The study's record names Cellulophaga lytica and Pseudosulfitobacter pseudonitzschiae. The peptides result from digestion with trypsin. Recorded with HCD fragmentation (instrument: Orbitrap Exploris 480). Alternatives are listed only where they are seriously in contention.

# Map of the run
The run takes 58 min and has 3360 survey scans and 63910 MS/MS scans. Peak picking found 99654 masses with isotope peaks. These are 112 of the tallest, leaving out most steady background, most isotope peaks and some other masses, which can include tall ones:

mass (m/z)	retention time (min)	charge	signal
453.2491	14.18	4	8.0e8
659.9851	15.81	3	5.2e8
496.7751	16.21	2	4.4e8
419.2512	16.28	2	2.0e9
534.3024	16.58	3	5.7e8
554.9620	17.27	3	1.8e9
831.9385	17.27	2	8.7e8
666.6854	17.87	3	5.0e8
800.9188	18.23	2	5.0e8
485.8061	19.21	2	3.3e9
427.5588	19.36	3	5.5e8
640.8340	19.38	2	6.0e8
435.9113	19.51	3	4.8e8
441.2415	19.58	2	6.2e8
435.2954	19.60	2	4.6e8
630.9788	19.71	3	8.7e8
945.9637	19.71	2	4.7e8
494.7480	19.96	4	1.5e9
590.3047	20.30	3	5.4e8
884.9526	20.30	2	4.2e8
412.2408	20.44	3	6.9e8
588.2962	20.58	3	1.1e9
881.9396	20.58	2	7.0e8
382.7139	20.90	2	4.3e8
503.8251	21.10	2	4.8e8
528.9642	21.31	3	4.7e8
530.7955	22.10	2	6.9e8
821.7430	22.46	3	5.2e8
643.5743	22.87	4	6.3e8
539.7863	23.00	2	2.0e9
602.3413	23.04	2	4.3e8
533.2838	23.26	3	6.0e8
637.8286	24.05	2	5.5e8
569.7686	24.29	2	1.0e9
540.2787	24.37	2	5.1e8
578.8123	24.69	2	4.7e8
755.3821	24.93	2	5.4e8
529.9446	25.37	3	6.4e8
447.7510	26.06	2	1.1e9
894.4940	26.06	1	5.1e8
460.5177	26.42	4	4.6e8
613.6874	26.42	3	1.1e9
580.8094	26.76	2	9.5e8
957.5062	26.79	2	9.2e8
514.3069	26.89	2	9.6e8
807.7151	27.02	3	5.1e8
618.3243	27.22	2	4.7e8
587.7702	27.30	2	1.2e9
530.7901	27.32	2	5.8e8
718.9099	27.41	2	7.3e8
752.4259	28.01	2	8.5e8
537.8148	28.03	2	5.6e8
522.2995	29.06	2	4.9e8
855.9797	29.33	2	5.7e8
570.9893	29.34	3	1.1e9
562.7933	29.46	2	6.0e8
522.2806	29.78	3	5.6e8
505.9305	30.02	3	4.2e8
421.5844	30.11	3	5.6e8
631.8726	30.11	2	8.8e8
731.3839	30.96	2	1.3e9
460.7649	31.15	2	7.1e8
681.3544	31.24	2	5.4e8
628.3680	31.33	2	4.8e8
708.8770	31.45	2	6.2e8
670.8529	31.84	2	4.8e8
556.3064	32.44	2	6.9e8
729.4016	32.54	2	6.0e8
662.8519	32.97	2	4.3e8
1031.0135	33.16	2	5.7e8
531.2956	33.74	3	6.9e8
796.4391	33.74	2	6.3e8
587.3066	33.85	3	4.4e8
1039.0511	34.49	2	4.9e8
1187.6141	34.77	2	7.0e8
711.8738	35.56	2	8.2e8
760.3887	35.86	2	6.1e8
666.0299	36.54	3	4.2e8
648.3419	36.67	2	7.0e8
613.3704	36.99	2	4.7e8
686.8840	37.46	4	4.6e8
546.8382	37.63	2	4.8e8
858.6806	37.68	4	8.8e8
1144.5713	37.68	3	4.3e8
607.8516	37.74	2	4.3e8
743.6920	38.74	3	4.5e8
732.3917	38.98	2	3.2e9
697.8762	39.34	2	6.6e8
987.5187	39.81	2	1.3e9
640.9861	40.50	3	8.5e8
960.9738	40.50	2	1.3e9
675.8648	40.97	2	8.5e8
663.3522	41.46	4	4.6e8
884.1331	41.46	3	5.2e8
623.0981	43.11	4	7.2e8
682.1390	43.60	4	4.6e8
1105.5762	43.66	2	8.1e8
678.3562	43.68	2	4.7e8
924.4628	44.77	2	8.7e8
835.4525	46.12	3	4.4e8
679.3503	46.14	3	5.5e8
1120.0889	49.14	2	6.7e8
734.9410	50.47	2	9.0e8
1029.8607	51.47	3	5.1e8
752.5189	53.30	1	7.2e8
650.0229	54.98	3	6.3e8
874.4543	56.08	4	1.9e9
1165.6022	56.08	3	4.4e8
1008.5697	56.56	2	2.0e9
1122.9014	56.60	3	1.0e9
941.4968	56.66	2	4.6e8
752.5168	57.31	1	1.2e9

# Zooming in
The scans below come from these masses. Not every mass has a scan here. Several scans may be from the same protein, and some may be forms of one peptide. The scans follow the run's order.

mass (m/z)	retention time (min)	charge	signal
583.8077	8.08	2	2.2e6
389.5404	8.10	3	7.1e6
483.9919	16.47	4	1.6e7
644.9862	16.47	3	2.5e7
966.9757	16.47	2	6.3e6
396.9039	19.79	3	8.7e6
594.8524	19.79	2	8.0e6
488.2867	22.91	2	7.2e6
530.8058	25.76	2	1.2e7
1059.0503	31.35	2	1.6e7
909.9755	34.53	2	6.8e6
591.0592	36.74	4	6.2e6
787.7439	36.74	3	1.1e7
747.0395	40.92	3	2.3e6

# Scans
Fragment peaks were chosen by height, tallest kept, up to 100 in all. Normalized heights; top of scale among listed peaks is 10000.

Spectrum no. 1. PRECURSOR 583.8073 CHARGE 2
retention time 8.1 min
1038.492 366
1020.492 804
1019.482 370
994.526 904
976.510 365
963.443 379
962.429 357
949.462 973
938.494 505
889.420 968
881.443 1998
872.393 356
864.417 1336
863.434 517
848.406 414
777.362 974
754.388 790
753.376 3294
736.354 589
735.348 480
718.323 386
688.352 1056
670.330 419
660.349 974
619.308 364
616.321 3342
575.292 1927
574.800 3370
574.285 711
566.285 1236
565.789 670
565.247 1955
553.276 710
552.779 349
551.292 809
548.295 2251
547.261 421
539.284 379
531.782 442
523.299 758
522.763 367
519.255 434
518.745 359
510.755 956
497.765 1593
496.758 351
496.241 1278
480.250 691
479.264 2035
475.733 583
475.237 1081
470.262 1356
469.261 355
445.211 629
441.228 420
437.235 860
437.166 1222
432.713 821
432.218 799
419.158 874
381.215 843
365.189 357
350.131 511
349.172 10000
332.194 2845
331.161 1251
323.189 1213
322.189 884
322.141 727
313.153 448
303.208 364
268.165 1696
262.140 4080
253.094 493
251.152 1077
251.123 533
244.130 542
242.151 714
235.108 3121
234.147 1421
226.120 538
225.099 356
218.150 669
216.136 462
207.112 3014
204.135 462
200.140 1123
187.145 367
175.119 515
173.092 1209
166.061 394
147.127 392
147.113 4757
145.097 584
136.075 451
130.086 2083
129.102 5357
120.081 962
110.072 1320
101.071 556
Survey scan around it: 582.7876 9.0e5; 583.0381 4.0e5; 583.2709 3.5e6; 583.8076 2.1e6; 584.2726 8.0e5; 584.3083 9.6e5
Suggested sequence: ATIQHHFNAK
Confidence: 0.99
Interpreted peaks: 147.113 (y(1)); 218.150 (y(2)); 332.194 (y(3)); 479.264 (y(4)); 616.321 (y(5)); 753.376 (y(6)); 881.443 (y(7)); 441.228 (y(7)(2+)); 994.526 (y(8)); 497.765 (y(8)(2+)); 548.295 (y(9)(2+)); 173.092 (b(2)); 551.292 (b(5)); 688.352 (b(6)); 949.462 (b(8)); 475.237 (b(8)(2+)); 1020.492 (b(9)); 510.755 (b(9)(2+)); 129.102 (y(1)-H2O); 130.086 (y(1)-NH3); 200.140 (y(2)-H2O); 736.354 (y(6)-NH3); 864.417 (y(7)-NH3); 432.713 (y(7)-NH3(2+)); 539.284 (y(9)-H2O(2+)); 268.165 (b(3)-H2O); 670.330 (b(6)-H2O); 145.097 (a(2)); 523.299 (a(5)); 574.800 (p-H2O(2+)); 575.292 (p-NH3(2+)); 242.151 (internal IQ); 101.071 (imm Q); 110.072 (imm H); 120.081 (imm F)

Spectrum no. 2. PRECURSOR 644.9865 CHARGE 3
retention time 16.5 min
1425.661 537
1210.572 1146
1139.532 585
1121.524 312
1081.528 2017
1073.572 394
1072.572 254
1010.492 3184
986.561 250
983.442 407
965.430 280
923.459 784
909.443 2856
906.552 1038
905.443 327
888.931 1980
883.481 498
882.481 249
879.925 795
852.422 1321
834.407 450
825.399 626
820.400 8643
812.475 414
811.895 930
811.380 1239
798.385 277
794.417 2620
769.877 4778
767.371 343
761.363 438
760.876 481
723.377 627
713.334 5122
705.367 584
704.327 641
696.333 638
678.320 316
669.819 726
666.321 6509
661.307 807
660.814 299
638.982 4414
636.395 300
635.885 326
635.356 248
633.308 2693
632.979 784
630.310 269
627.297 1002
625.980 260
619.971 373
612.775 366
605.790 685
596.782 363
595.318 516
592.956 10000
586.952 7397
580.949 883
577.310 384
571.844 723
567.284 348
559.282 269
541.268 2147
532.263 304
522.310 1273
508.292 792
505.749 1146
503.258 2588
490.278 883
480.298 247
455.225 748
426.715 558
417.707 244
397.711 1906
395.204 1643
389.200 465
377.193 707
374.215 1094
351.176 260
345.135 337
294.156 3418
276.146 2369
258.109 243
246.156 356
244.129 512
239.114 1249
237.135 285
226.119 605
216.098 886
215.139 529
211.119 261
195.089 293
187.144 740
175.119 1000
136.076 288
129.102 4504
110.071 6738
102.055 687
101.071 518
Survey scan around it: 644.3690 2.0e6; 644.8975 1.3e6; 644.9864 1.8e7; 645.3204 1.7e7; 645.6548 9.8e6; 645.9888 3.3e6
Suggested sequence: GVHTLSQEATDKYEQAR
Confidence: 0.99
Interpreted peaks: 175.119 (y(1)); 246.156 (y(2)); 374.215 (y(3)); 503.258 (y(4)); 666.321 (y(5)); 794.417 (y(6)); 397.711 (y(6)(2+)); 909.443 (y(7)); 455.225 (y(7)(2+)); 1010.492 (y(8)); 505.749 (y(8)(2+)); 1081.528 (y(9)); 541.268 (y(9)(2+)); 1210.572 (y(10)); 605.790 (y(10)(2+)); 669.819 (y(11)(2+)); 1425.661 (y(12)); 713.334 (y(12)(2+)); 769.877 (y(13)(2+)); 820.400 (y(14)(2+)); 888.931 (y(15)(2+)); 592.956 (y(15)(3+)); 625.980 (y(16)(3+)); 294.156 (b(3)); 395.204 (b(4)); 508.292 (b(5)); 595.318 (b(6)); 723.377 (b(7)); 852.422 (b(8)); 426.715 (b(8)(2+)); 923.459 (b(9)); 1139.532 (b(11)); 879.925 (b(16)(2+)); 389.200 (y(6)-NH3(2+)); 532.263 (y(9)-H2O(2+)); 596.782 (y(10)-H2O(2+)); 660.814 (y(11)-H2O(2+)); 661.307 (y(11)-NH3(2+)); 704.327 (y(12)-H2O(2+)); 760.876 (y(13)-H2O(2+)); 761.363 (y(13)-NH3(2+)); 811.895 (y(14)-NH3(2+)); 276.146 (b(3)-H2O); 377.193 (b(4)-H2O); 490.278 (b(5)-H2O); 577.310 (b(6)-H2O); 705.367 (b(7)-H2O); 834.407 (b(8)-H2O); 417.707 (b(8)-H2O(2+)); 905.443 (b(9)-H2O); 1121.524 (b(11)-H2O); 129.102 (a(2)); 638.982 (p-H2O(3+)); 187.144 (internal TL-CO); 211.119 (internal HT-CO); 215.139 (internal TL); 216.098 (internal SQ); 237.135 (internal VH); 239.114 (internal HT); 244.129 (internal DK); 258.109 (internal QE); 101.071 (imm Q); 102.055 (imm E); 110.071 (imm H); 136.076 (imm Y)

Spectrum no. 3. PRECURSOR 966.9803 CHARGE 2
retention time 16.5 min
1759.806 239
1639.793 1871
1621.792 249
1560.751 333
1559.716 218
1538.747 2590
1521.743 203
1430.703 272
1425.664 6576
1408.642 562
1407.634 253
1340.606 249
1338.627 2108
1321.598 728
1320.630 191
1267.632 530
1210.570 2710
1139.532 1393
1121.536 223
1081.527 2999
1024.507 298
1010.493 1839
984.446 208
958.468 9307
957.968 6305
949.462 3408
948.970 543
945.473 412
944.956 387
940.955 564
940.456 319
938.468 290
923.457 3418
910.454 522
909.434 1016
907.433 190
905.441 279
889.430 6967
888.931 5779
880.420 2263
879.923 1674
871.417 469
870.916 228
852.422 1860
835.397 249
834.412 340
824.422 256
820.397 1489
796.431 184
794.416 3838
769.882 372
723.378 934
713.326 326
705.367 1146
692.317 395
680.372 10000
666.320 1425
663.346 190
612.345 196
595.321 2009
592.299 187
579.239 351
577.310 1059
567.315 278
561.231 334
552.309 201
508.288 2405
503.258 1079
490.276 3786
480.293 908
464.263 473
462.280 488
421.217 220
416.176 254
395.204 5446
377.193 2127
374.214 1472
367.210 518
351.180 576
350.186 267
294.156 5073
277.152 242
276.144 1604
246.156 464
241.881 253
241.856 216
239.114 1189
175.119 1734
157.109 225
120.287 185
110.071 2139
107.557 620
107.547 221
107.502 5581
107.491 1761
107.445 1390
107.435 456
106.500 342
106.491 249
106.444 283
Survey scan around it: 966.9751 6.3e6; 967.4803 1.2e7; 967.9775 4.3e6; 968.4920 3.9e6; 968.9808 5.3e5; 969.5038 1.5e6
Same neutral mass as scan 2, in a different charge state and at about the same time. Shared peaks include scan 2's y(6), y(8), y(9), y(10), y(12), y(13)(2+), y(14)(2+) and y(15)(2+).
Suggested sequence: GVHTLSQEATDKYEQAR
Confidence: 0.99
Interpreted peaks: 175.119 (y(1)); 246.156 (y(2)); 374.214 (y(3)); 503.258 (y(4)); 666.320 (y(5)); 794.416 (y(6)); 1010.493 (y(8)); 1081.527 (y(9)); 1210.570 (y(10)); 1338.627 (y(11)); 1425.664 (y(12)); 1538.747 (y(13)); 769.882 (y(13)(2+)); 1639.793 (y(14)); 820.397 (y(14)(2+)); 888.931 (y(15)(2+)); 938.468 (y(16)(2+)); 294.156 (b(3)); 395.204 (b(4)); 508.288 (b(5)); 595.321 (b(6)); 723.378 (b(7)); 852.422 (b(8)); 923.457 (b(9)); 1024.507 (b(10)); 1139.532 (b(11)); 1267.632 (b(12)); 1430.703 (b(13)); 879.923 (b(16)(2+)); 157.109 (y(1)-H2O); 1320.630 (y(11)-H2O); 1321.598 (y(11)-NH3); 1408.642 (y(12)-NH3); 1621.792 (y(14)-H2O); 880.420 (y(15)-NH3(2+)); 276.144 (b(3)-H2O); 377.193 (b(4)-H2O); 490.276 (b(5)-H2O); 577.310 (b(6)-H2O); 705.367 (b(7)-H2O); 834.412 (b(8)-H2O); 835.397 (b(8)-NH3); 905.441 (b(9)-H2O); 870.916 (b(16)-H2O(2+)); 367.210 (a(4)); 480.293 (a(5)); 824.422 (a(8)); 957.968 (p-H2O(2+)); 958.468 (p-NH3(2+)); 239.114 (internal HT); 416.176 (internal SQEA); 110.071 (imm H); 871.417 (b(16)-H2O(2+) 13C); 889.430 (y(15)(2+) 13C)

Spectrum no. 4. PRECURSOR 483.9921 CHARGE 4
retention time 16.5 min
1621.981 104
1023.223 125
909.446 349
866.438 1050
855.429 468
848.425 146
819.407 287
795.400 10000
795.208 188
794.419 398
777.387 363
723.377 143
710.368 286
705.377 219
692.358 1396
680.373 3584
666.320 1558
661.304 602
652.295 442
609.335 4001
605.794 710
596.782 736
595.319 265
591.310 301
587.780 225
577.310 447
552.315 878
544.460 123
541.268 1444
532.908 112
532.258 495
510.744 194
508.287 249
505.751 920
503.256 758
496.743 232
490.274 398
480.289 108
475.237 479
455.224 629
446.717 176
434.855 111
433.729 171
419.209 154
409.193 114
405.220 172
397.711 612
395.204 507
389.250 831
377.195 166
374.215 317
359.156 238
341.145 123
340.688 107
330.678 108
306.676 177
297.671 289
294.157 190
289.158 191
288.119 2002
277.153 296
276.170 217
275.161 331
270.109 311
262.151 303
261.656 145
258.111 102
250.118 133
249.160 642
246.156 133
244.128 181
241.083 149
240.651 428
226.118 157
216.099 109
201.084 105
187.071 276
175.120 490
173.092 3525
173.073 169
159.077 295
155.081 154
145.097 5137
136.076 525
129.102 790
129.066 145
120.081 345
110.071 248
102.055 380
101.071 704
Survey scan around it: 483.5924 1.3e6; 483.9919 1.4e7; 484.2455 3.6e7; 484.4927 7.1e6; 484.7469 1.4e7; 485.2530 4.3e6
Same neutral mass as scan 2, in a different charge state and at about the same time. The peaks in common include that scan's y(5), y(6), y(6)(2+), y(7), y(7)(2+), y(8)(2+), y(9)(2+) and y(10)(2+).
Suggested sequence: GVHTLSQEATDKYEQAR
Confidence: 0.99
Interpreted peaks: 175.120 (y(1)); 246.156 (y(2)); 374.215 (y(3)); 503.256 (y(4)); 666.320 (y(5)); 794.419 (y(6)); 397.711 (y(6)(2+)); 909.446 (y(7)); 455.224 (y(7)(2+)); 505.751 (y(8)(2+)); 541.268 (y(9)(2+)); 605.794 (y(10)(2+)); 294.157 (b(3)); 395.204 (b(4)); 508.287 (b(5)); 595.319 (b(6)); 723.377 (b(7)); 777.387 (y(6)-NH3); 446.717 (y(7)-NH3(2+)); 496.743 (y(8)-H2O(2+)); 532.258 (y(9)-H2O(2+)); 596.782 (y(10)-H2O(2+)); 661.304 (y(11)-NH3(2+)); 377.195 (b(4)-H2O); 490.274 (b(5)-H2O); 577.310 (b(6)-H2O); 289.158 (b(6)-H2O(2+)); 129.102 (a(2)); 480.289 (a(5)); 101.071 (imm Q); 102.055 (imm E); 110.071 (imm H); 136.076 (imm Y)
Probable second peptide in the scan: TADAGYLTR (2+), giving 173.092 (b(2)); 288.119 (b(3)); 359.156 (b(4)); 389.250 (y(3)); 552.315 (y(4)); 609.335 (y(5)); 680.373 (y(6)); 795.400 (y(7)); 866.438 (y(8))

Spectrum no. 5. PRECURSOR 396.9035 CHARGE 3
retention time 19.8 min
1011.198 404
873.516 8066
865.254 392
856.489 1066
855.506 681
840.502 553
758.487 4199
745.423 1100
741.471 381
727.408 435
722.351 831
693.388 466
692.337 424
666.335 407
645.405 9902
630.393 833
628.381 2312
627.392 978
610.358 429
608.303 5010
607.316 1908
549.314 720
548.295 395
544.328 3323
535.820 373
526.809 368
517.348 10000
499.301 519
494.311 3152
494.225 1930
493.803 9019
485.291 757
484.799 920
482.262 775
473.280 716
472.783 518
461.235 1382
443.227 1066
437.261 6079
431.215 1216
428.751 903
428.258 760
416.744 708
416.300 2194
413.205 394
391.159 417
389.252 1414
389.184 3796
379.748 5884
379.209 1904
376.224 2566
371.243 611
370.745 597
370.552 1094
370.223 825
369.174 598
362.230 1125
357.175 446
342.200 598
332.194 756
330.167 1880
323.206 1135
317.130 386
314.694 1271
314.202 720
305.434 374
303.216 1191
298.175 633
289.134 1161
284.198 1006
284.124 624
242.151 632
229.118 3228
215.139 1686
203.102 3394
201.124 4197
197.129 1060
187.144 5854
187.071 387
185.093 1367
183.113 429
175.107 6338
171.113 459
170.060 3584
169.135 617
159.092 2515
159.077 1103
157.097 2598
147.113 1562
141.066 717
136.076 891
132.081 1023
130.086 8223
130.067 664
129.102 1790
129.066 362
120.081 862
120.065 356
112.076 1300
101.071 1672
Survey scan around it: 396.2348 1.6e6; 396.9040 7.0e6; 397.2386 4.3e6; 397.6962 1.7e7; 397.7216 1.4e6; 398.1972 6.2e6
Suggested sequence: TTLDIQTIRK
Confidence: 0.99
Interpreted peaks: 147.113 (y(1)); 303.216 (y(2)); 416.300 (y(3)); 517.348 (y(4)); 645.405 (y(5)); 323.206 (y(5)(2+)); 758.487 (y(6)); 379.748 (y(6)(2+)); 873.516 (y(7)); 437.261 (y(7)(2+)); 493.803 (y(8)(2+)); 544.328 (y(9)(2+)); 203.102 (b(2)); 431.215 (b(4)); 129.102 (y(1)-H2O); 130.086 (y(1)-NH3); 627.392 (y(5)-H2O); 628.381 (y(5)-NH3); 314.202 (y(5)-H2O(2+)); 314.694 (y(5)-NH3(2+)); 741.471 (y(6)-NH3); 370.745 (y(6)-H2O(2+)); 855.506 (y(7)-H2O); 856.489 (y(7)-NH3); 428.258 (y(7)-H2O(2+)); 428.751 (y(7)-NH3(2+)); 484.799 (y(8)-H2O(2+)); 485.291 (y(8)-NH3(2+)); 535.820 (y(9)-NH3(2+)); 185.093 (b(2)-H2O); 298.175 (b(3)-H2O); 413.205 (b(4)-H2O); 175.107 (a(2)); 187.144 (internal TL-CO); 197.129 (internal TL-H2O); 201.124 (internal LD-CO); 215.139 (internal TL); 229.118 (internal LD); 242.151 (internal IQ); 330.167 (internal TLD); 342.200 (internal LDI); 357.175 (internal DIQ); 371.243 (internal TIR); 499.301 (internal QTIR); 101.071 (imm Q)

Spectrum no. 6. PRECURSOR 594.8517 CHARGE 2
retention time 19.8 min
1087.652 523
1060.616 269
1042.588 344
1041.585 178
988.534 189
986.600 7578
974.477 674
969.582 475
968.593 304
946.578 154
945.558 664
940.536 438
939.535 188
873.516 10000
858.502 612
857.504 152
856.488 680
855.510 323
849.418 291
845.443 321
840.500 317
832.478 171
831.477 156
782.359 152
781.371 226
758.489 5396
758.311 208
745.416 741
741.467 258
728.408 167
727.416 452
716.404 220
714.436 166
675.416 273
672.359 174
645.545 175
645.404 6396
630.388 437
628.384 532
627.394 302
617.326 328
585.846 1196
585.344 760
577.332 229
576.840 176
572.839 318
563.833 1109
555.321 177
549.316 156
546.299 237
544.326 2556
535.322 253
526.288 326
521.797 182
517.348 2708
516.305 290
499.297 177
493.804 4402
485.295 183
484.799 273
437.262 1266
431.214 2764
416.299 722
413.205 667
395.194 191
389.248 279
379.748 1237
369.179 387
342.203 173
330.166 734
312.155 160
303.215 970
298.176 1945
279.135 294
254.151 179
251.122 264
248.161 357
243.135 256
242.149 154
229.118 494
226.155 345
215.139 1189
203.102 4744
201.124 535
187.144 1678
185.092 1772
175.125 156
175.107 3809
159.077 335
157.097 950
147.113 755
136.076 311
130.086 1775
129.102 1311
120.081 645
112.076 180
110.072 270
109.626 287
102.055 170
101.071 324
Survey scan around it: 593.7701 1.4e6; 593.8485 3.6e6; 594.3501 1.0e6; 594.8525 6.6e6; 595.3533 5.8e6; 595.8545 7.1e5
The same neutral mass as scan 5, at another charge and at about the same time. Shared peaks include scan 5's y(4), y(5), y(6), y(6)(2+), y(7), y(7)(2+), y(8)(2+) and y(9)(2+).
Suggested sequence: TTLDIQTIRK
Confidence: 0.99
Interpreted peaks: 147.113 (y(1)); 303.215 (y(2)); 416.299 (y(3)); 517.348 (y(4)); 645.404 (y(5)); 758.489 (y(6)); 379.748 (y(6)(2+)); 873.516 (y(7)); 437.262 (y(7)(2+)); 986.600 (y(8)); 493.804 (y(8)(2+)); 1087.652 (y(9)); 544.326 (y(9)(2+)); 203.102 (b(2)); 431.214 (b(4)); 672.359 (b(6)); 1042.588 (b(9)); 521.797 (b(9)(2+)); 129.102 (y(1)-H2O); 130.086 (y(1)-NH3); 627.394 (y(5)-H2O); 628.384 (y(5)-NH3); 741.467 (y(6)-NH3); 855.510 (y(7)-H2O); 856.488 (y(7)-NH3); 968.593 (y(8)-H2O); 969.582 (y(8)-NH3); 484.799 (y(8)-H2O(2+)); 485.295 (y(8)-NH3(2+)); 535.322 (y(9)-H2O(2+)); 185.092 (b(2)-H2O); 298.176 (b(3)-H2O); 413.205 (b(4)-H2O); 526.288 (b(5)-H2O); 175.107 (a(2)); 585.846 (p-H2O(2+)); 187.144 (internal TL-CO); 201.124 (internal LD-CO); 215.139 (internal TL); 229.118 (internal LD); 242.149 (internal IQ); 312.155 (internal TLD-H2O); 330.166 (internal TLD); 342.203 (internal LDI); 499.297 (internal QTIR); 101.071 (imm Q)

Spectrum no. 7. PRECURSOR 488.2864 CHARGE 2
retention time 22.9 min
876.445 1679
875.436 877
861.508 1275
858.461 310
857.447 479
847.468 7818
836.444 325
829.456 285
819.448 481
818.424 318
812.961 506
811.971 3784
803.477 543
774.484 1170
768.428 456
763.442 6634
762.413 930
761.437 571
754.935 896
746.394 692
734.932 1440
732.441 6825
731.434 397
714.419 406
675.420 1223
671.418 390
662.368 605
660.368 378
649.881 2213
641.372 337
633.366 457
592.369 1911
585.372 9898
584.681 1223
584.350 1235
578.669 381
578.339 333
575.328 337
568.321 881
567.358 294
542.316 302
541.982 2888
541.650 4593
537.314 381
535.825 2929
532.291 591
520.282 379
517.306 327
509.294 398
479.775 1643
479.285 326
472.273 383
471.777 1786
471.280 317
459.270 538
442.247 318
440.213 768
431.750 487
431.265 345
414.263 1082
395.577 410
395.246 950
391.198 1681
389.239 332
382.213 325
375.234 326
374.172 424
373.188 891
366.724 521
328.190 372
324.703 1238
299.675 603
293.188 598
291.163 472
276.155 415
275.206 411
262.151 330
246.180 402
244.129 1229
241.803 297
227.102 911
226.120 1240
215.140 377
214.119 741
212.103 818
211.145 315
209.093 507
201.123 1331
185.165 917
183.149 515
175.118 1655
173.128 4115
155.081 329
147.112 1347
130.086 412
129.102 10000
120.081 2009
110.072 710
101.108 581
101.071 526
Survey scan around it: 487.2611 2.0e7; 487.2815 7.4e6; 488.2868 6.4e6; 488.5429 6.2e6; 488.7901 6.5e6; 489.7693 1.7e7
Suggested sequence: KDFPILSR
Confidence: 0.99
Interpreted peaks: 175.118 (y(1)); 262.151 (y(2)); 375.234 (y(3)); 585.372 (y(5)); 293.188 (y(5)(2+)); 732.441 (y(6)); 366.724 (y(6)(2+)); 847.468 (y(7)); 244.129 (b(2)); 391.198 (b(3)); 714.419 (b(6)); 567.358 (y(5)-H2O); 829.456 (y(7)-H2O); 226.120 (b(2)-H2O); 227.102 (b(2)-NH3); 373.188 (b(3)-H2O); 374.172 (b(3)-NH3); 101.108 (a(1)); 479.775 (p-NH3(2+)); 120.081 (imm F)

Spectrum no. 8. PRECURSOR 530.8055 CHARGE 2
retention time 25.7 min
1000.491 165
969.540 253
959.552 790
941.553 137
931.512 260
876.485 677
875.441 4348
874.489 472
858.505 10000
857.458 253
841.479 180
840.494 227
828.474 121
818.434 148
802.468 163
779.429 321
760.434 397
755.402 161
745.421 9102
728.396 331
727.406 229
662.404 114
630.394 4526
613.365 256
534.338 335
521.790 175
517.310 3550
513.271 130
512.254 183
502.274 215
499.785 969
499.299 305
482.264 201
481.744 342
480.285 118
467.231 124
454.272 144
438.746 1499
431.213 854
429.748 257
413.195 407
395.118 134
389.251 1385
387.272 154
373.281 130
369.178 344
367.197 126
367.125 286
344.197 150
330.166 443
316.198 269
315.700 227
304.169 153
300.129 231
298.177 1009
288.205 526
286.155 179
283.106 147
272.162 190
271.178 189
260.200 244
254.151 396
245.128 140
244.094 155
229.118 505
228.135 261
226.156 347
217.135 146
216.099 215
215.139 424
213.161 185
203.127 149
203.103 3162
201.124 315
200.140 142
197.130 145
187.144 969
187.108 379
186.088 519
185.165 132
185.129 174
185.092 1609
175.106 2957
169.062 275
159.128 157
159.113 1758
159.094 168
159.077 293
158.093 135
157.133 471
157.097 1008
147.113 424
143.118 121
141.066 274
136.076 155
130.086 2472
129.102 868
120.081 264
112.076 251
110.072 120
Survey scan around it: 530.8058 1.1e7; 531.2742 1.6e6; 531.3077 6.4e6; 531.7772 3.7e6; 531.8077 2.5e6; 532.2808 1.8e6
Relative to scan 5, this peptide measures about 128.09 Da lighter. Recurring here: that scan's b(2) and b(4). Moved by the same mass, divided by the ion's charge: that scan's y(3) to 288.205 (y(2) here), y(4) to 389.251 (y(3) here), y(5) to 517.310 (y(4) here), y(6) to 630.394 (y(5) here), y(6)(2+) to 315.700 (y(5)(2+) here).
Suggested sequence: TTLDIQTIR
Confidence: 0.99
Interpreted peaks: 288.205 (y(2)); 389.251 (y(3)); 517.310 (y(4)); 630.394 (y(5)); 315.700 (y(5)(2+)); 745.421 (y(6)); 858.505 (y(7)); 959.552 (y(8)); 480.285 (y(8)(2+)); 203.103 (b(2)); 431.213 (b(4)); 158.093 (y(1)-NH3); 271.178 (y(2)-NH3); 499.299 (y(4)-H2O); 613.365 (y(5)-NH3); 727.406 (y(6)-H2O); 728.396 (y(6)-NH3); 840.494 (y(7)-H2O); 841.479 (y(7)-NH3); 185.092 (b(2)-H2O); 298.177 (b(3)-H2O); 175.106 (a(2)); 187.144 (internal TL-CO); 197.130 (internal TL-H2O); 201.124 (internal LD-CO); 215.139 (internal TL); 229.118 (internal LD); 330.166 (internal TLD)

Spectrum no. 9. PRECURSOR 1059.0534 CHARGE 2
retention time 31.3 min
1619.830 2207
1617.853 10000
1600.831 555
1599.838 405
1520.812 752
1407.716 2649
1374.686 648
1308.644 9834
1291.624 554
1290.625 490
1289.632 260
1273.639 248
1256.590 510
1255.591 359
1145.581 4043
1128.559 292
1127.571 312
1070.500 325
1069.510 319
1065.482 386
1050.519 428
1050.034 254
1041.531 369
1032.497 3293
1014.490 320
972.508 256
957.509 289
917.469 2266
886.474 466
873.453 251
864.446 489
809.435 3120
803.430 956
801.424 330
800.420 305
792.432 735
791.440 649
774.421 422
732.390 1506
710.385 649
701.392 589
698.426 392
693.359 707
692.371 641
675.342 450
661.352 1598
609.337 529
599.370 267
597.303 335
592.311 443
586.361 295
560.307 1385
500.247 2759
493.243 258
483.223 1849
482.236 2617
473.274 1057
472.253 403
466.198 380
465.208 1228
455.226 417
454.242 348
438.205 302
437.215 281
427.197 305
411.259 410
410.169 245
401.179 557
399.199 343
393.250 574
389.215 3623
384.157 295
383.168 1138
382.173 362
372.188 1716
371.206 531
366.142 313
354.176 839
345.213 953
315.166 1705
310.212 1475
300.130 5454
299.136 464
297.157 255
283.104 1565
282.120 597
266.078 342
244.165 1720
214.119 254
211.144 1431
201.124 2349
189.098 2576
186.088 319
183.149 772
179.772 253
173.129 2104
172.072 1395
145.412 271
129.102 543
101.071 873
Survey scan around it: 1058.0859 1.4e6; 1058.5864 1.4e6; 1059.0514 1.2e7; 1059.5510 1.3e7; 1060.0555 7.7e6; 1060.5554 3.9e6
Suggested sequence: TVNGQPLVYLDNAATSQTPK
Confidence: 0.99
Interpreted peaks: 244.165 (y(2)); 345.213 (y(3)); 473.274 (y(4)); 560.307 (y(5)); 661.352 (y(6)); 732.390 (y(7)); 803.430 (y(8)); 917.469 (y(9)); 1032.497 (y(10)); 1145.581 (y(11)); 1308.644 (y(12)); 1407.716 (y(13)); 1520.812 (y(14)); 1617.853 (y(15)); 809.435 (y(15)(2+)); 873.453 (y(16)(2+)); 201.124 (b(2)); 315.166 (b(3)); 372.188 (b(4)); 500.247 (b(5)); 597.303 (b(6)); 710.385 (b(7)); 972.508 (b(9)); 129.102 (y(1)-H2O); 1014.490 (y(10)-H2O); 1127.571 (y(11)-H2O); 1128.559 (y(11)-NH3); 1290.625 (y(12)-H2O); 1291.624 (y(12)-NH3); 1599.838 (y(15)-H2O); 1600.831 (y(15)-NH3); 800.420 (y(15)-H2O(2+)); 864.446 (y(16)-H2O(2+)); 297.157 (b(3)-H2O); 354.176 (b(4)-H2O); 482.236 (b(5)-H2O); 483.223 (b(5)-NH3); 692.371 (b(7)-H2O); 693.359 (b(7)-NH3); 791.440 (b(8)-H2O); 792.432 (b(8)-NH3); 173.129 (a(2)); 472.253 (a(5)); 1050.034 (p-H2O(2+)); 172.072 (internal NG); 183.149 (internal PL-CO); 186.088 (internal GQ); 211.144 (internal PL); 214.119 (internal VN); 300.130 (internal NGQ); 310.212 (internal PLV); 399.199 (internal VNGQ); 586.361 (internal PLVYL); 701.392 (internal PLVYLD); 101.071 (imm Q)

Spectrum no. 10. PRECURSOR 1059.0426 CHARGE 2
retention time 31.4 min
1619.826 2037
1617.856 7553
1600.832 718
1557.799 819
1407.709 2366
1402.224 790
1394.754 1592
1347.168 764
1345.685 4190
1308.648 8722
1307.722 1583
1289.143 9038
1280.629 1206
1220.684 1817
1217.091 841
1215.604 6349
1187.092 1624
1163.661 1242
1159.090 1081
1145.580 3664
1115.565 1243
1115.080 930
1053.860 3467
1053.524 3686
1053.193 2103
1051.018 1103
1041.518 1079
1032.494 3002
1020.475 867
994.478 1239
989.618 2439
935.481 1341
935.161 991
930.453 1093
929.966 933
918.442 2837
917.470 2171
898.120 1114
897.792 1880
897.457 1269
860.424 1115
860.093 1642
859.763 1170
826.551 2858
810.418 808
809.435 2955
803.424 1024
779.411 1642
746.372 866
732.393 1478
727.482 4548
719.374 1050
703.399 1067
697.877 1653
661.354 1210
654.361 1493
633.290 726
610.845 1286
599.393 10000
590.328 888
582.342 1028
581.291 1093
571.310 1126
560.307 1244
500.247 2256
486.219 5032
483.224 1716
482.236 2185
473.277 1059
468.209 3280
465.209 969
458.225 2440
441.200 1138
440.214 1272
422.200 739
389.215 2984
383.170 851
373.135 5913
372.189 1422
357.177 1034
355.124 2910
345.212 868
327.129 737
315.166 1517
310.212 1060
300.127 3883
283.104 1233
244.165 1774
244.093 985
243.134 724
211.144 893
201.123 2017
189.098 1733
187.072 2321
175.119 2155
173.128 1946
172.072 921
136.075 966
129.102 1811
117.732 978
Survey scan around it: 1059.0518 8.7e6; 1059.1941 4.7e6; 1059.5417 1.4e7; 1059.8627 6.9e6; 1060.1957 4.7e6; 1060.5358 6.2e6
The same precursor as scan 9 and at about the same time. Shared peaks include that scan's y(8), y(9), y(10), y(11), y(12), y(13), y(15) and y(15)(2+).
Suggested sequence: TVNGQPLVYLDNAATSQTPK
Confidence: 0.90
Interpreted peaks: 244.165 (y(2)); 345.212 (y(3)); 473.277 (y(4)); 560.307 (y(5)); 661.354 (y(6)); 732.393 (y(7)); 803.424 (y(8)); 917.470 (y(9)); 1032.494 (y(10)); 1145.580 (y(11)); 1308.648 (y(12)); 1407.709 (y(13)); 1617.856 (y(15)); 809.435 (y(15)(2+)); 201.123 (b(2)); 315.166 (b(3)); 372.189 (b(4)); 500.247 (b(5)); 1557.799 (b(15)); 129.102 (y(1)-H2O); 1600.832 (y(15)-NH3); 482.236 (b(5)-H2O); 483.224 (b(5)-NH3); 173.128 (a(2)); 310.212 (internal PLV); 136.075 (imm Y)

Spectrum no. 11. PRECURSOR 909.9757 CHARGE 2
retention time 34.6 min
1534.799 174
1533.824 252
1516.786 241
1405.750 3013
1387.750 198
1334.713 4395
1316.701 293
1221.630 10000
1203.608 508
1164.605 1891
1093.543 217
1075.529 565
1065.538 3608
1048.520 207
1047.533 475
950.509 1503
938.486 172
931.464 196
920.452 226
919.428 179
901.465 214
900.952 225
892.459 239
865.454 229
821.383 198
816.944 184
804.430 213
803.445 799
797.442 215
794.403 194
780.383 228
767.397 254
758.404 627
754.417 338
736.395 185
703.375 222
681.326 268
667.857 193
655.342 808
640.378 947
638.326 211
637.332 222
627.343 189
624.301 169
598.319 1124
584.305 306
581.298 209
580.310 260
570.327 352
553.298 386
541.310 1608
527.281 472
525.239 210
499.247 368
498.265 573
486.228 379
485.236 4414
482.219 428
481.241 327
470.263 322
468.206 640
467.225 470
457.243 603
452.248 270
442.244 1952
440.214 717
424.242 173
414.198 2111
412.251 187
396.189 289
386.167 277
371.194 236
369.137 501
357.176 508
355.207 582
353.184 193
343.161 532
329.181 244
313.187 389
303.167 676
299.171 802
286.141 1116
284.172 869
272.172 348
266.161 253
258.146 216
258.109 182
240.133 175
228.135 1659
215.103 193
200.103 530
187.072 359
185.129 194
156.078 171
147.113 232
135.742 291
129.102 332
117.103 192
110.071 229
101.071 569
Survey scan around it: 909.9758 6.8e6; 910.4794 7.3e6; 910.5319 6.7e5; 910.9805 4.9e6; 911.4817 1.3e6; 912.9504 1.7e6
Suggested sequence: ADVQALGVDFYVVSAHK
Confidence: 0.99
Interpreted peaks: 147.113 (y(1)); 284.172 (y(2)); 355.207 (y(3)); 442.244 (y(4)); 541.310 (y(5)); 640.378 (y(6)); 803.445 (y(7)); 950.509 (y(8)); 1065.538 (y(9)); 1164.605 (y(10)); 1221.630 (y(11)); 1334.713 (y(12)); 667.857 (y(12)(2+)); 1405.750 (y(13)); 703.375 (y(13)(2+)); 816.944 (y(15)(2+)); 187.072 (b(2)); 286.141 (b(3)); 414.198 (b(4)); 485.236 (b(5)); 598.319 (b(6)); 655.342 (b(7)); 754.417 (b(8)); 129.102 (y(1)-H2O); 266.161 (y(2)-H2O); 1047.533 (y(9)-H2O); 1048.520 (y(9)-NH3); 1203.608 (y(11)-H2O); 1316.701 (y(12)-H2O); 1387.750 (y(13)-H2O); 1516.786 (y(14)-NH3); 758.404 (y(14)-H2O(2+)); 865.454 (y(16)-H2O(2+)); 396.189 (b(4)-H2O); 467.225 (b(5)-H2O); 468.206 (b(5)-NH3); 580.310 (b(6)-H2O); 581.298 (b(6)-NH3); 637.332 (b(7)-H2O); 736.395 (b(8)-H2O); 258.146 (a(3)); 457.243 (a(5)); 570.327 (a(6)); 627.343 (a(7)); 901.465 (p-NH3(2+)); 185.129 (internal AL); 200.103 (internal QA); 215.103 (internal DV); 228.135 (internal VQ); 299.171 (internal VQA); 313.187 (internal QAL); 343.161 (internal DVQ); 101.071 (imm Q); 110.071 (imm H)

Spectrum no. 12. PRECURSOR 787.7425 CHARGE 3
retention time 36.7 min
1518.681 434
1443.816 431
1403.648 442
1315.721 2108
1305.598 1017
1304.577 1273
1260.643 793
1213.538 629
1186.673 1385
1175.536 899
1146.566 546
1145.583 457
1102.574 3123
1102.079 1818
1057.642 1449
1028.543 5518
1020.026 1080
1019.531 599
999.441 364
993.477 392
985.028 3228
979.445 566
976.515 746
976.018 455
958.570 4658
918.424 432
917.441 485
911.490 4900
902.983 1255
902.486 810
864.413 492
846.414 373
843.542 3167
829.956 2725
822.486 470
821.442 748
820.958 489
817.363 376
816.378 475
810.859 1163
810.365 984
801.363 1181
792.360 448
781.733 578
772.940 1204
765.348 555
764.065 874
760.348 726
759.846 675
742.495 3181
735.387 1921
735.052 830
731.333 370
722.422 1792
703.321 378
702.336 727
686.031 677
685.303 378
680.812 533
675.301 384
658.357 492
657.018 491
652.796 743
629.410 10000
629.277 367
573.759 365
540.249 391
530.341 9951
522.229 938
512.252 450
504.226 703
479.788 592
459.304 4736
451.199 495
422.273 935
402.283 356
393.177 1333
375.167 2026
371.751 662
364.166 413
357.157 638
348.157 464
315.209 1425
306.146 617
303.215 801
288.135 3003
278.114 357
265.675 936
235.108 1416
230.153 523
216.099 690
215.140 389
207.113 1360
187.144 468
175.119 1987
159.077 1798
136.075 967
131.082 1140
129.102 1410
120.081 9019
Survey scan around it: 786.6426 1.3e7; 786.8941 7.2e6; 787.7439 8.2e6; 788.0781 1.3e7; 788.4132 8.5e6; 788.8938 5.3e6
Suggested sequence: ASFSFYNTKEEVDTLVAGVKR
Confidence: 0.99
Interpreted peaks: 175.119 (y(1)); 303.215 (y(2)); 402.283 (y(3)); 459.304 (y(4)); 230.153 (y(4)(2+)); 530.341 (y(5)); 265.675 (y(5)(2+)); 629.410 (y(6)); 315.209 (y(6)(2+)); 742.495 (y(7)); 371.751 (y(7)(2+)); 843.542 (y(8)); 422.273 (y(8)(2+)); 958.570 (y(9)); 479.788 (y(9)(2+)); 1057.642 (y(10)); 1186.673 (y(11)); 1315.721 (y(12)); 658.357 (y(12)(2+)); 1443.816 (y(13)); 722.422 (y(13)(2+)); 772.940 (y(14)(2+)); 829.956 (y(15)(2+)); 911.490 (y(16)(2+)); 985.028 (y(17)(2+)); 1028.543 (y(18)(2+)); 686.031 (y(18)(3+)); 1102.079 (y(19)(2+)); 735.052 (y(19)(3+)); 1145.583 (y(20)(2+)); 764.065 (y(20)(3+)); 159.077 (b(2)); 306.146 (b(3)); 393.177 (b(4)); 540.249 (b(5)); 817.363 (b(7)); 1175.536 (b(10)); 1304.577 (b(11)); 652.796 (b(11)(2+)); 1403.648 (b(12)); 702.336 (b(12)(2+)); 1518.681 (b(13)); 759.846 (b(13)(2+)); 810.365 (b(14)(2+)); 820.958 (y(15)-H2O(2+)); 821.442 (y(15)-NH3(2+)); 902.486 (y(16)-H2O(2+)); 902.983 (y(16)-NH3(2+)); 976.018 (y(17)-H2O(2+)); 976.515 (y(17)-NH3(2+)); 1019.531 (y(18)-H2O(2+)); 1020.026 (y(18)-NH3(2+)); 288.135 (b(3)-H2O); 375.167 (b(4)-H2O); 522.229 (b(5)-H2O); 685.303 (b(6)-H2O); 801.363 (b(14)-H2O(2+)); 131.082 (a(2)); 512.252 (a(5)); 781.733 (p-H2O(3+)); 187.144 (internal TL-CO); 207.113 (internal SF-CO); 215.140 (internal TL); 216.099 (internal NT); 235.108 (internal SF); 278.114 (internal YN); 120.081 (imm F); 136.075 (imm Y); 735.387 (y(19)(3+) 13C); 760.348 (b(13)(2+) 13C); 1102.574 (y(19)(2+) 13C)

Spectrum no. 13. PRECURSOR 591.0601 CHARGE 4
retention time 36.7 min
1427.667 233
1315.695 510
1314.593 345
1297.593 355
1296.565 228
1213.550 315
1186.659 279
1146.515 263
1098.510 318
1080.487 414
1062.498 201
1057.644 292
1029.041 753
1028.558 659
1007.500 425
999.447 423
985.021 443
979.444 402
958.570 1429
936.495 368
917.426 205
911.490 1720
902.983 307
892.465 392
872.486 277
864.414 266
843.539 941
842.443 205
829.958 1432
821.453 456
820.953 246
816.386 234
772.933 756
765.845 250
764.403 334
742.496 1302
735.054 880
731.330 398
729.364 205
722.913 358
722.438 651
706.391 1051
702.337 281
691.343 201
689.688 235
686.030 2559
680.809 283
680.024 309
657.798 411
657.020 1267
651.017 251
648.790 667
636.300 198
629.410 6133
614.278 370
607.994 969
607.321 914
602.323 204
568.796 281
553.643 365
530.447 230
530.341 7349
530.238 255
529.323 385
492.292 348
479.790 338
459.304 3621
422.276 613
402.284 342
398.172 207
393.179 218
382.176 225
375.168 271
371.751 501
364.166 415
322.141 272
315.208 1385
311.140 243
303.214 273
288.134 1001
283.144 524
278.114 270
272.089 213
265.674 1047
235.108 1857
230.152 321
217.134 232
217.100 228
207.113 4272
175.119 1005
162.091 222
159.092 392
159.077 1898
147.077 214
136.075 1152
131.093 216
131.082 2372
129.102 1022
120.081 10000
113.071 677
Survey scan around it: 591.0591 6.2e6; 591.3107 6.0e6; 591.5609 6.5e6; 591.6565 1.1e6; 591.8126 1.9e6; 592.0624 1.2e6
Same neutral mass as scan 12, in a different charge state and at about the same time. The peaks in common include that scan's y(9)(2+), y(10), y(14)(2+), y(15)(2+), y(16)(2+), y(17)(2+), y(18)(3+) and y(19)(3+).
Suggested sequence: ASFSFYNTKEEVDTLVAGVKR
Confidence: 0.99
Interpreted peaks: 175.119 (y(1)); 303.214 (y(2)); 402.284 (y(3)); 459.304 (y(4)); 230.152 (y(4)(2+)); 530.341 (y(5)); 265.674 (y(5)(2+)); 629.410 (y(6)); 315.208 (y(6)(2+)); 742.496 (y(7)); 371.751 (y(7)(2+)); 843.539 (y(8)); 422.276 (y(8)(2+)); 958.570 (y(9)); 479.790 (y(9)(2+)); 1057.644 (y(10)); 529.323 (y(10)(2+)); 772.933 (y(14)(2+)); 829.958 (y(15)(2+)); 553.643 (y(15)(3+)); 911.490 (y(16)(2+)); 607.994 (y(16)(3+)); 985.021 (y(17)(2+)); 657.020 (y(17)(3+)); 686.030 (y(18)(3+)); 735.054 (y(19)(3+)); 159.077 (b(2)); 393.179 (b(4)); 702.337 (b(12)(2+)); 820.953 (y(15)-H2O(2+)); 821.453 (y(15)-NH3(2+)); 902.983 (y(16)-NH3(2+)); 288.134 (b(3)-H2O); 375.168 (b(4)-H2O); 131.082 (a(2)); 207.113 (internal SF-CO); 217.100 (internal SF-H2O); 235.108 (internal SF); 278.114 (internal YN); 283.144 (internal FY-CO); 311.140 (internal FY); 322.141 (internal SFS); 364.166 (internal FSF-H2O); 382.176 (internal FSF); 398.172 (internal SFY); 120.081 (imm F); 136.075 (imm Y)

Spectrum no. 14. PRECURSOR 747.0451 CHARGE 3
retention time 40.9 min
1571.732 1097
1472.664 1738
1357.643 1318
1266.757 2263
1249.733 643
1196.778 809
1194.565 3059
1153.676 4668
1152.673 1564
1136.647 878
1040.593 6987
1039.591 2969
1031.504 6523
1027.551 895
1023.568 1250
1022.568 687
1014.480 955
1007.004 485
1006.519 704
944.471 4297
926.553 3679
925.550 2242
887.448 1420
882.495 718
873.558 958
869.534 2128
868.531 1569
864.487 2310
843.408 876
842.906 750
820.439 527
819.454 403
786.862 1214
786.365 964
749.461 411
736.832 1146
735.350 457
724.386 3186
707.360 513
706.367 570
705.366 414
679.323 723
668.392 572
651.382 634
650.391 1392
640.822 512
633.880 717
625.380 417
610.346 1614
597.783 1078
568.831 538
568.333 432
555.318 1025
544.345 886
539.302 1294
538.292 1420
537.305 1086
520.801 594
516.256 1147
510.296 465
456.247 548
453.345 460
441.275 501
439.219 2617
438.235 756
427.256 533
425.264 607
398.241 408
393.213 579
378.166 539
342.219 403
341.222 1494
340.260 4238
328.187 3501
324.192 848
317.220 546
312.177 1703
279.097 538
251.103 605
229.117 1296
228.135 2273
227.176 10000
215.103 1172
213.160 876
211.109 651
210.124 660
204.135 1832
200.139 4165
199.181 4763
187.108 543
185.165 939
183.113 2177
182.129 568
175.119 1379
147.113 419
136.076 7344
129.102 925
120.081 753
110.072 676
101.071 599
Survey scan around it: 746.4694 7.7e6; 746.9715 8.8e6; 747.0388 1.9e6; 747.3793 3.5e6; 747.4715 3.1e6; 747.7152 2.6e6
Suggested sequence: QVLDVIVDYYSGYNANIHR
Confidence: 0.99
Interpreted peaks: 175.119 (y(1)); 312.177 (y(2)); 425.264 (y(3)); 539.302 (y(4)); 610.346 (y(5)); 724.386 (y(6)); 887.448 (y(7)); 944.471 (y(8)); 1031.504 (y(9)); 516.256 (y(9)(2+)); 1194.565 (y(10)); 597.783 (y(10)(2+)); 1357.643 (y(11)); 679.323 (y(11)(2+)); 1472.664 (y(12)); 736.832 (y(12)(2+)); 1571.732 (y(13)); 786.365 (y(13)(2+)); 842.906 (y(14)(2+)); 228.135 (b(2)); 341.222 (b(3)); 456.247 (b(4)); 555.318 (b(5)); 668.392 (b(6)); 882.495 (b(8)); 707.360 (y(6)-NH3); 1014.480 (y(9)-NH3); 210.124 (b(2)-H2O); 211.109 (b(2)-NH3); 324.192 (b(3)-NH3); 438.235 (b(4)-H2O); 439.219 (b(4)-NH3); 537.305 (b(5)-H2O); 538.292 (b(5)-NH3); 650.391 (b(6)-H2O); 651.382 (b(6)-NH3); 749.461 (b(7)-H2O); 864.487 (b(8)-H2O); 1027.551 (b(9)-H2O); 101.071 (a(1)); 200.139 (a(2)); 185.165 (internal VL-CO); 187.108 (internal DV-CO); 213.160 (internal VL); 215.103 (internal DV); 229.117 (internal LD); 251.103 (internal YS); 279.097 (internal DY); 328.187 (internal VLD); 378.166 (internal VDY); 427.256 (internal VLDV); 110.072 (imm H); 136.076 (imm Y); 786.862 (y(13)(2+) 13C); 843.408 (y(14)(2+) 13C)
Probable second peptide in the scan: ILIINGPNLNLLGK (2+), giving 147.113 (y(1)); 204.135 (y(2)); 227.176 (b(2)); 317.220 (y(3)); 340.260 (b(3)); 453.345 (b(4)); 544.345 (y(5)); 868.531 (y(8)); 925.550 (y(9)); 1039.591 (y(10)); 1152.673 (y(11))

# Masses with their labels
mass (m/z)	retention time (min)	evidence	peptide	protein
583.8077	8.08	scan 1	ATIQHHFNAK	Cysteine desulfurase (F0R9K8)
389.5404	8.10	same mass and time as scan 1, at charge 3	ATIQHHFNAK	Cysteine desulfurase (F0R9K8)
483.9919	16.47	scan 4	GVHTLSQEATDKYEQAR	Cysteine desulfurase (F0R9K8)
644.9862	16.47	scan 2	GVHTLSQEATDKYEQAR	Cysteine desulfurase (F0R9K8)
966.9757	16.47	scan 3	GVHTLSQEATDKYEQAR	Cysteine desulfurase (F0R9K8)
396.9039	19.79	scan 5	TTLDIQTIRK	Cysteine desulfurase (F0R9K8)
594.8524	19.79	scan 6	TTLDIQTIRK	Cysteine desulfurase (F0R9K8)
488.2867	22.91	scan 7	KDFPILSR	Cysteine desulfurase (F0R9K8)
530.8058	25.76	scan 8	TTLDIQTIR	Cysteine desulfurase (F0R9K8)
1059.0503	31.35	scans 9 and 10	TVNGQPLVYLDNAATSQTPK	Cysteine desulfurase (F0R9K8)
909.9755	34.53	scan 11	ADVQALGVDFYVVSAHK	Cysteine desulfurase (F0R9K8)
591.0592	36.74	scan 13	ASFSFYNTKEEVDTLVAGVKR	Cysteine desulfurase (F0R9K8)
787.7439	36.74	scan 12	ASFSFYNTKEEVDTLVAGVKR	Cysteine desulfurase (F0R9K8)
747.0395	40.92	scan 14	QVLDVIVDYYSGYNANIHR	Cysteine desulfurase (F0R9K8)

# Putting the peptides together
- Scans 1, 2, 3, 4, 5, 6, 7, 8, 9, 10, 11, 12, 13 and 14: 9 peptides of Cysteine desulfurase (Celly_1516, F0R9K8). These scans cover residues 4-86, 212-228 and 382-402 of its 408 residues.